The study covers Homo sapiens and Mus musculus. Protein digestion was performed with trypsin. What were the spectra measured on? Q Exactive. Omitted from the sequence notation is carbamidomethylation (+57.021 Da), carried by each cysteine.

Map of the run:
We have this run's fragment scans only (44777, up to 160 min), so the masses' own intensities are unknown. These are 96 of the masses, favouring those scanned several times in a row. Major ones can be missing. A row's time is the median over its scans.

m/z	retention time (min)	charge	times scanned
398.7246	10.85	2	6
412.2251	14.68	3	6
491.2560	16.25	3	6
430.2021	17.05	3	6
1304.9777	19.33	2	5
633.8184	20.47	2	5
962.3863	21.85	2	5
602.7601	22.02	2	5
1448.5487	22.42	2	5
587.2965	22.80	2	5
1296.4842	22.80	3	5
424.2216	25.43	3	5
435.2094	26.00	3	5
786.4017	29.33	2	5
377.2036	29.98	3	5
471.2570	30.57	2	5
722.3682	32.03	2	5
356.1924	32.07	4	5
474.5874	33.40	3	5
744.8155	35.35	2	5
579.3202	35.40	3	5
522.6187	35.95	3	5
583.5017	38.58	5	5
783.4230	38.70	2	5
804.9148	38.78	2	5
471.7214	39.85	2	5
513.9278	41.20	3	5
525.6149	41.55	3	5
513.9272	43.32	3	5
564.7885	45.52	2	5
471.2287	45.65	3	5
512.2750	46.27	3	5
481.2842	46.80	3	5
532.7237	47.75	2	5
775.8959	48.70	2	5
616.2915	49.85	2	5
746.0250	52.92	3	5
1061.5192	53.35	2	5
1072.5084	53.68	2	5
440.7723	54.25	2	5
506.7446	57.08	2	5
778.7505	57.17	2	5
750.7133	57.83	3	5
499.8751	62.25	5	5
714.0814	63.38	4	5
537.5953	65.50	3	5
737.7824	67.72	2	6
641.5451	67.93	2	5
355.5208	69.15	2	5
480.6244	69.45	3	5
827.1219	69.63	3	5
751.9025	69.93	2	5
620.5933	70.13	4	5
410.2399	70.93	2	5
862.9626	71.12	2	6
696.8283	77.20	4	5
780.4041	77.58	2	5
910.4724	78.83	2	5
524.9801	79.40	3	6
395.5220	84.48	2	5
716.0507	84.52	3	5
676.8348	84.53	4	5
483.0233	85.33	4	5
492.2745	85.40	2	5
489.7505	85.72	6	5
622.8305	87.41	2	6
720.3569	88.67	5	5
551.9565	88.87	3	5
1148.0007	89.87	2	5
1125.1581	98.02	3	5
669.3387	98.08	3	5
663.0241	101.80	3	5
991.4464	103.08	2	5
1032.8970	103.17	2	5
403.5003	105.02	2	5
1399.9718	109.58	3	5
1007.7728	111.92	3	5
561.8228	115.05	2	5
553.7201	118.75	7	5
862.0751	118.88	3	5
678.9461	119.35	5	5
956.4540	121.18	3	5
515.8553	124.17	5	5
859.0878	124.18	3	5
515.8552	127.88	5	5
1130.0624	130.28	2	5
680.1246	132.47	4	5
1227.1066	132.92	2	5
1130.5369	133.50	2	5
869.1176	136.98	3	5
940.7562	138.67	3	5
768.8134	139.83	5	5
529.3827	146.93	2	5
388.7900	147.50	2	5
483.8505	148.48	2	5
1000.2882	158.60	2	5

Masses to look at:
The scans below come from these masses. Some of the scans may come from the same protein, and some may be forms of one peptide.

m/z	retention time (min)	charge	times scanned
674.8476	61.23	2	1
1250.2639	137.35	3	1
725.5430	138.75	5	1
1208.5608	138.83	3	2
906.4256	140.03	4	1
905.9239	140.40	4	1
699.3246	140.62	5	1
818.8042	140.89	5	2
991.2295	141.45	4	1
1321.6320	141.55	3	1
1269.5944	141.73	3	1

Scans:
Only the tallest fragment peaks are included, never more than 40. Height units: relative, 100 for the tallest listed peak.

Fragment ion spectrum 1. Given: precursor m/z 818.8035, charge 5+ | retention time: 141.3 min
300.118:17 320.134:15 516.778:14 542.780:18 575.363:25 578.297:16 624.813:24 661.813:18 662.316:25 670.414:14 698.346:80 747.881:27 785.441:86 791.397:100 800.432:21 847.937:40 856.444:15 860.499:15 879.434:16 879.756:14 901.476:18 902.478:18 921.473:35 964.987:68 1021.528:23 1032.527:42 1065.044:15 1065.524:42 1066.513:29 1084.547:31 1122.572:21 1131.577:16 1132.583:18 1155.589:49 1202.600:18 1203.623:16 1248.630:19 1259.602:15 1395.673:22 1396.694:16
Putative IDs:
#1 DLLKSLDPSDAFNGVDCNSLSFLSVFTDGDLGDSGKRK - 0.90
Explained peaks:
300.118	int(DPS)
516.778	y10++
542.780	b10++
575.363	y5
578.297	b11++
624.813	y12++
670.414	b6
698.346	y13++
747.881	y14++
785.441	b7
791.397	y15++
847.937	y16++
860.499	y8
921.473	y17++
964.987	y18++
1021.528	y19++
1065.044	y20++
1084.547	b10
1155.589	b11
1248.630	y12
1259.602	y23++
1395.673	y13

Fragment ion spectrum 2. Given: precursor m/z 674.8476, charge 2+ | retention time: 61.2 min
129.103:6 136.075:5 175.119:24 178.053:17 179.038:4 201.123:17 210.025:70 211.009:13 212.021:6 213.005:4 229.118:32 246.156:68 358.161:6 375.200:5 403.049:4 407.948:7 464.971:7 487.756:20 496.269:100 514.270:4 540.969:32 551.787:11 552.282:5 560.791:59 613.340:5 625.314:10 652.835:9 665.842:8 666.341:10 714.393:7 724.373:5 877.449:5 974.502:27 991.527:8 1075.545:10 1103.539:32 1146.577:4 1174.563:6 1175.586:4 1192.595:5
Putative IDs:
#1 VEEPYTVREAR - 0.99
Explained peaks:
136.075	immonium Y
175.119	y1
201.123	a2
229.118	b2
246.156	y2
358.161	b3
375.200	y3
487.756	b8++
496.269	y8++
514.270	y4-NH3
551.787	y9-H2O++
552.282	b9++
560.791	y9++
613.340	y5-NH3
625.314	y10++
665.842	precursor-H2O++
666.341	precursor-NH3++
714.393	y6-NH3
877.449	y7-NH3
974.502	b8
991.527	y8
1075.545	a9
1103.539	b9
1146.577	a10
1174.563	b10

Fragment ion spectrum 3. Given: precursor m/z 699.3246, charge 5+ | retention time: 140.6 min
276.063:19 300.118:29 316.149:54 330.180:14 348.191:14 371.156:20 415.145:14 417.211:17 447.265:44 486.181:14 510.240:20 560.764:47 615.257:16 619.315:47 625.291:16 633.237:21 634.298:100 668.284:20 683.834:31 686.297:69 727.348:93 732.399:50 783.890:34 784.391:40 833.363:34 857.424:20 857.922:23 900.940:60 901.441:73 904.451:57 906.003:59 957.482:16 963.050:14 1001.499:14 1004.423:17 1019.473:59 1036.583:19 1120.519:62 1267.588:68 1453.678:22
Putative IDs:
#1 SLDPSDAFNGVDCNSLSFLSVFTDGDLGDSGKR - 0.99
Explained peaks:
276.063	int(DC)
300.118	int(DPS)
316.149	b3
330.180	int(LSF-H2O)
348.191	int(LSF)
371.156	int(PSDA)
415.145	int(DPSD)
447.265	y4
510.240	y10++
560.764	y11++
615.257	b6
619.315	y6
625.291	y12-H2O++
634.298	y12++
668.284	b7-H2O
683.834	y13++
686.297	b7
727.348	y14++
732.399	y7
783.890	y15++
784.391	y15++ M+1
833.363	b8
857.424	y16++
857.922	y16++ M+1
900.940	y17++
901.441	y17++ M+1
904.451	y9
957.482	y18++
1004.423	b10
1019.473	y10
1120.519	y11
1267.588	y12
1453.678	y14

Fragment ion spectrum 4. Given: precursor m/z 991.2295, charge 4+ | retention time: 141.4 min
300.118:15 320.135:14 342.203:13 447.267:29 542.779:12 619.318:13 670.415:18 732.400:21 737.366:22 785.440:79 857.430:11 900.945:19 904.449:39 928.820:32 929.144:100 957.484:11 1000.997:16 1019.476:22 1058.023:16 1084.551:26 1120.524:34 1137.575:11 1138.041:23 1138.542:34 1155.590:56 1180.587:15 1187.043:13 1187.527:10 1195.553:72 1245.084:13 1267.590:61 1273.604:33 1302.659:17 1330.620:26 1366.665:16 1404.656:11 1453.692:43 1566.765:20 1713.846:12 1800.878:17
Against scan 1, this peptide measures about 128.09 Da lighter. Shared peaks include scan 1's b6, b7, b10, b10++ and b11. Shifted by that mass, divided by the ion's charge: that scan's y5 to 447.267 (y4 here), y8 to 732.400 (y7 here), y12 to 1120.524 (y11 here), y13 to 1267.590 (y12 here), y17++ to 857.430 (y16++ here).
Putative IDs:
#1 DLLKSLDPSDAFNGVDCNSLSFLSVFTDGDLGDSGKR - 0.99
Explained peaks:
300.118	int(DPS)
342.203	b3
447.267	y4
542.779	b10++
619.318	y6
670.415	b6
732.400	y7
737.366	b14++
785.440	b7
857.430	y16++
900.945	y17++
904.449	y9
957.484	y18++
1000.997	y19++
1019.476	y10
1058.023	y20++
1084.551	b10
1120.524	y11
1137.575	b11-H2O
1138.041	y21++
1138.542	y21++ M+1
1155.590	b11
1187.043	y22-NH3++
1195.553	y22++
1245.084	y23++
1267.590	y12
1273.604	y24++
1302.659	b12
1330.620	y25++
1366.665	y13
1453.692	y14
1566.765	y15
1713.846	y16
1800.878	y17

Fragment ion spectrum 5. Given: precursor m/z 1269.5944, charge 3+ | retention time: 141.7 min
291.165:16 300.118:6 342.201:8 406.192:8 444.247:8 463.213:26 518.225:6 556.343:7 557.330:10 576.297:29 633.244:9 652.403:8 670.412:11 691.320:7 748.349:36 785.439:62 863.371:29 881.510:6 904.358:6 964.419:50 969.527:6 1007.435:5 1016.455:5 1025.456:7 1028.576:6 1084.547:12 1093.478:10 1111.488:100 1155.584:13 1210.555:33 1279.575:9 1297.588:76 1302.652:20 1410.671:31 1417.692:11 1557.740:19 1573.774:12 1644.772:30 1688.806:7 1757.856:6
Compared with scan 4, the neutral mass is about 155.13 Da lighter. Recurring here: scan 4's b3, b6, b7, b10, b11 and b12.
Putative IDs:
#1 DLLKSLDPSDAFN(+0.98)GVDCNSLSFLSVFTDGDLGDSGK - 0.98
Explained peaks:
291.165	y3
300.118	int(DPS)
342.201	b3
406.192	y4
444.247	int(KSLD)
463.213	y5
518.225	int(PSDAF)
557.330	b5
576.297	y6
652.403	b6-H2O
670.412	b6
691.320	y7
748.349	y8
785.439	b7
863.371	y9
964.419	y10
969.527	b9
1016.455	b19-H2O++
1025.456	b19++
1084.547	b10
1093.478	y11-H2O
1111.488	y11
1155.584	b11
1210.555	y12
1279.575	y13-H2O
1297.588	y13
1302.652	b12
1410.671	y14
1417.692	b13
1557.740	y15
1573.774	b15
1644.772	y16
1688.806	b16
1757.856	y17

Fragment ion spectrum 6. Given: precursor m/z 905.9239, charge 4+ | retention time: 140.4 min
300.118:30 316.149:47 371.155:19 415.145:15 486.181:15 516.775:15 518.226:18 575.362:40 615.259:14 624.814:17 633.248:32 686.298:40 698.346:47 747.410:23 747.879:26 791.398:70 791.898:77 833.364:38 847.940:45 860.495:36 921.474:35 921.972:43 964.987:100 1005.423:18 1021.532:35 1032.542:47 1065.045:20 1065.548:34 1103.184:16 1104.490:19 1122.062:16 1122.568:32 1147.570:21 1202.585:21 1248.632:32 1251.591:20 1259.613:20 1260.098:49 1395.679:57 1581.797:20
Against scan 3, this peptide measures about 128.08 Da heavier. The peaks in common include scan 3's b3, b6, b7 and b8. Moved by the same mass, divided by the ion's charge: that scan's y6 to 747.410 (y7 here), y7 to 860.495 (y8 here), y9 to 1032.542 (y10 here), y10 to 1147.570 (y11 here), y11++ to 624.814 (y12++ here).
Putative IDs:
#1 SLDPSDAFNGVDCNSLSFLSVFTDGDLGDSGKRK - 0.99
Explained peaks:
300.118	int(DPS)
316.149	b3
371.155	int(PSDA)
415.145	int(DPSD)
516.775	y10++
518.226	int(PSDAF)
575.362	y5
615.259	b6
624.814	y12++
686.298	b7
698.346	y13++
747.410	y7
747.879	y14++
791.398	y15++
791.898	y15++ M+1
833.364	b8
847.940	y16++
860.495	y8
921.474	y17++
921.972	y17++ M+1
964.987	y18++
1021.532	y19++
1032.542	y10
1065.045	y20++
1065.548	y20++ M+1
1122.062	y21++
1122.568	y21++ M+1
1147.570	y11
1395.679	y13
1581.797	y15

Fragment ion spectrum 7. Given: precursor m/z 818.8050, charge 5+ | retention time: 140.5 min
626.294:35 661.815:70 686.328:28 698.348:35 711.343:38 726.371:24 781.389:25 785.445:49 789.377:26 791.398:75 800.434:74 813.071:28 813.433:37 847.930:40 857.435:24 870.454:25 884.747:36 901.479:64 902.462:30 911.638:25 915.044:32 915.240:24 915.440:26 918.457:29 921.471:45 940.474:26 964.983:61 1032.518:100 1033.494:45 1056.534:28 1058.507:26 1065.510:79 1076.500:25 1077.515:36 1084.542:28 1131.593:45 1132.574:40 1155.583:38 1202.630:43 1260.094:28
The same precursor as scan 1. The peaks in common include that scan's b7, b10, b11, y13++, y15++, y16++, y17++ and y18++.
Putative IDs:
#1 DLLKSLDPSDAFNGVDCNSLSFLSVFTDGDLGDSGKRK - 0.60
Explained peaks:
698.348	y13++
785.445	b7
791.398	y15++
847.930	y16++
915.440	b17-H2O++
921.471	y17++
964.983	y18++
1056.534	y20-NH3++
1084.542	b10
1155.583	b11

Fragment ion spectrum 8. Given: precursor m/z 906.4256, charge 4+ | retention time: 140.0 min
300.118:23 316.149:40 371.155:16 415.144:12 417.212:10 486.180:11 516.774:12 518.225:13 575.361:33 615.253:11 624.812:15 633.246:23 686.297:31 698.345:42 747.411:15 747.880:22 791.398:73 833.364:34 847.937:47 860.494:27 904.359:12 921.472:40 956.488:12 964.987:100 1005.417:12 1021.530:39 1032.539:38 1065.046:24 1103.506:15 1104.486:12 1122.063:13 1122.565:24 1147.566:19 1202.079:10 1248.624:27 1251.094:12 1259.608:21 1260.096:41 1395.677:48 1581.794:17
Putative IDs:
#1 SLDPSDAFN(+0.98)GVDCNSLSFLSVFTDGDLGDSGKRK via the M+1 peak - 0.80
#2 SLDPSDAFNGVDCNSLSFLSVFTDGDLGDSGKRK via the M+2 peak - 0.05
A deamidated peptide is hard to tell from a heavier isotope of the unmodified one.
Explained peaks for the first candidate:
300.118	int(DPS)
316.149	b3
371.155	int(PSDA)
415.144	int(DPSD)
516.774	y10++
518.225	int(PSDAF)
575.361	y5
624.812	y12++
633.246	int(PSDAFN(+0.98))
686.297	b7
698.345	y13++
747.411	y7
747.880	y14++
791.398	y15++
833.364	b8
847.937	y16++
860.494	y8
921.472	y17++
964.987	y18++
1005.417	b10
1021.530	y19++
1032.539	y10
1065.046	y20++
1104.486	b11
1122.063	y21++
1122.565	y21++ M+1
1147.566	y11
1202.079	y22++
1248.624	y12
1251.094	y23-NH3++
1395.677	y13
1581.794	y15

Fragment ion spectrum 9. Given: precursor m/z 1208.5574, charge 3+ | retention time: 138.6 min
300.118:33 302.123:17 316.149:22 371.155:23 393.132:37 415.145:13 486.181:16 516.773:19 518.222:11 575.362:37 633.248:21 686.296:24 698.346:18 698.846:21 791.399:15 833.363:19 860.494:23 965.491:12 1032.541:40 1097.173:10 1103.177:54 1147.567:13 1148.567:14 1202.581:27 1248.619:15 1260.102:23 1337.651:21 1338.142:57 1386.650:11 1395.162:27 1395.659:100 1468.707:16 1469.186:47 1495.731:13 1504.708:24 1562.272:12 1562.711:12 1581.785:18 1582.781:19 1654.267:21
Putative IDs:
#1 SLDPSDAFNGVDCN(+0.98)SLSFLSVFTDGDLGDSGKRK via the M+2 peak - 0.85
#2 SLDPSDAFN(+0.98)GVDCNSLSFLSVFTDGDLGDSGKRK via the M+2 peak - 0.05
Explained peaks for the first candidate:
300.118	int(DPS)
316.149	b3
371.155	int(PSDA)
415.145	int(DPSD)
516.773	y10++
518.222	int(PSDAF)
575.362	y5
686.296	b7
698.346	y13++
698.846	y13++ M+1
791.399	y15++
833.363	b8
860.494	y8
1032.541	y10
1147.567	y11
1148.567	y11 M+1
1202.581	y22++
1248.619	y12
1260.102	y23++
1338.142	y25++
1386.650	y26-NH3++
1395.162	y26++
1395.659	y13
1468.707	y27++
1581.785	y15
1582.781	y15 M+1

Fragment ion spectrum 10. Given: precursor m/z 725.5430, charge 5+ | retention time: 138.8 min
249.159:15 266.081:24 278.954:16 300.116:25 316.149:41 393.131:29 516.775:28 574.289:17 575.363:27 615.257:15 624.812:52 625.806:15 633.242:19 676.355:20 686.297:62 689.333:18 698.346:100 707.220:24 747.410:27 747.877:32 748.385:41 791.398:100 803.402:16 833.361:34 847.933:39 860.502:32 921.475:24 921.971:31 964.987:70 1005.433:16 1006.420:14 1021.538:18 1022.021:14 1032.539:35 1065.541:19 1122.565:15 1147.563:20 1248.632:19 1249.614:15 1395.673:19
Putative IDs:
#1 SLDPSDAFNGVDCNSLSFLSVFTDGDLGDSGKRK via the M+3 peak - 0.35
#2 SLDPSDAFNGVDCN(+0.98)SLSFLSVFTDGDLGDSGKRK via the M+2 peak - 0.35
#3 SLDPSDAFN(+0.98)GVDCNSLSFLSVFTDGDLGDSGKRK via the M+2 peak - 0.30
A deamidated peptide is hard to tell from a heavier isotope of the unmodified one.
Explained peaks for the first candidate:
300.116	int(DPS)
316.149	b3
516.775	y10++
574.289	y11++
575.363	y5
615.257	b6
624.812	y12++
686.297	b7
689.333	y13-H2O++
698.346	y13++
747.410	y7
747.877	y14++
748.385	y21+++
791.398	y15++
833.361	b8
847.933	y16++
860.502	y8
921.475	y17++
921.971	y17++ M+1
964.987	y18++
1021.538	y19++
1032.539	y10
1147.563	y11
1248.632	y12
1395.673	y13

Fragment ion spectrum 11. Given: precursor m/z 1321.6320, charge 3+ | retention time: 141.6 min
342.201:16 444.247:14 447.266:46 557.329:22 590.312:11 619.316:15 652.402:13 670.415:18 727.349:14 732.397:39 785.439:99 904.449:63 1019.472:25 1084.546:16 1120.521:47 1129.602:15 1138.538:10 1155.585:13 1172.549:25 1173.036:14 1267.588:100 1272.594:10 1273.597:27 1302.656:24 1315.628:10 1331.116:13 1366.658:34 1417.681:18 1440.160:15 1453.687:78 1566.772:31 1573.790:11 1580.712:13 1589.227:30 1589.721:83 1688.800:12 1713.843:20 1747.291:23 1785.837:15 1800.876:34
Against scan 4, the neutral mass is about 0.99 Da heavier. Recurring here: scan 4's y11, y12, y13, y14, y15, y16, y17 and y24++. Moved by the same mass, divided by the ion's charge: scan 4's y25++ to 1331.116.
Putative IDs:
#1 DLLKSLDPSDAFN(+0.98)GVDCNSLSFLSVFTDGDLGDSGKR - 0.99
Explained peaks:
342.201	b3
444.247	int(KSLD)
447.266	y4
557.329	b5
619.316	y6
652.402	b6-H2O
670.415	b6
727.349	y14++
732.397	y7
785.439	b7
904.449	y9
1019.472	y10
1084.546	b10
1120.521	y11
1155.585	b11
1267.588	y12
1273.597	y24++
1302.656	b12
1315.628	precursor-H2O+++
1331.116	y25++
1366.658	y13
1417.681	b13
1440.160	y27++
1453.687	y14
1566.772	y15
1580.712	y30-H2O++
1589.721	y30++
1688.800	b16
1713.843	y16
1747.291	y33++
1800.876	y17

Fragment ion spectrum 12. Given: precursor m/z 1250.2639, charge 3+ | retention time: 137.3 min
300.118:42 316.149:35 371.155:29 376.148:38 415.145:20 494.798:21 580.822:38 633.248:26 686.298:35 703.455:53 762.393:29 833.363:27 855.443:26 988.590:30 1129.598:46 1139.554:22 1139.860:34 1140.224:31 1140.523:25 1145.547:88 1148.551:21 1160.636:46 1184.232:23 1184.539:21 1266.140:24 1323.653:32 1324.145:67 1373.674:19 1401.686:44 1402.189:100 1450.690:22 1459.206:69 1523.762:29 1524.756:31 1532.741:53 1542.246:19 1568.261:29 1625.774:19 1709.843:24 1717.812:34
Relative to scan 6, this peptide measures about 128.10 Da heavier. Recurring here: that scan's b3, b7 and b8. Moved by the same mass, divided by the ion's charge: that scan's y5 to 703.455 (y6 here), y8 to 988.590 (y9 here), y10 to 1160.636 (y11 here), y10++ to 580.822 (y11++ here), y13++ to 762.393 (y14++ here).
Putative IDs:
#1 SLDPSDAFNGVDCNSLSFLSVFTDGDLGDSGKRKK - 0.90
Explained peaks:
300.118	int(DPS)
316.149	b3
371.155	int(PSDA)
415.145	int(DPSD)
494.798	y9++
580.822	y11++
686.298	b7
703.455	y6
762.393	y14++
833.363	b8
855.443	y16++
988.590	y9
1160.636	y11
1266.140	y23++
1323.653	y24++
1324.145	y24++ M+1
1401.686	y26++
1402.189	y26++ M+1

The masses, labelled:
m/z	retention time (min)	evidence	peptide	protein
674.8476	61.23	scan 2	VEEPYTVREAR	Cluh
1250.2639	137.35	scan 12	SLDPSDAFNGVDCNSLSFLSVFTDGDLGDSGKRKK	Cluh
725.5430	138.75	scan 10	SLDPSDAFNGVDCNSLSFLSVFTDGDLGDSGKRK via the M+3 peak (uncertain)	Cluh
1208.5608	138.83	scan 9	SLDPSDAFNGVDCN(+0.98)SLSFLSVFTDGDLGDSGKRK via the M+2 peak	Cluh
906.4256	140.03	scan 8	SLDPSDAFN(+0.98)GVDCNSLSFLSVFTDGDLGDSGKRK via the M+1 peak (uncertain)	Cluh
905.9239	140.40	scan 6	SLDPSDAFNGVDCNSLSFLSVFTDGDLGDSGKRK	Cluh
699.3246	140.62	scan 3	SLDPSDAFNGVDCNSLSFLSVFTDGDLGDSGKR	Cluh
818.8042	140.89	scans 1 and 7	DLLKSLDPSDAFNGVDCNSLSFLSVFTDGDLGDSGKRK	Cluh
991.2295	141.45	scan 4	DLLKSLDPSDAFNGVDCNSLSFLSVFTDGDLGDSGKR	Cluh
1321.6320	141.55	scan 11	DLLKSLDPSDAFN(+0.98)GVDCNSLSFLSVFTDGDLGDSGKR	Cluh
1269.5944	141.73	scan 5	DLLKSLDPSDAFN(+0.98)GVDCNSLSFLSVFTDGDLGDSGK	Cluh

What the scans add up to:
- Scans 1, 2, 3, 4, 5, 6, 8, 9, 10, 11 and 12: 7 peptides of Clustered mitochondria protein homolog (Cluh, Q5SW19, Mus musculus). These scans cover residues 119-129 and 137-175 of its 1315 residues. Scan 7 may belong here too.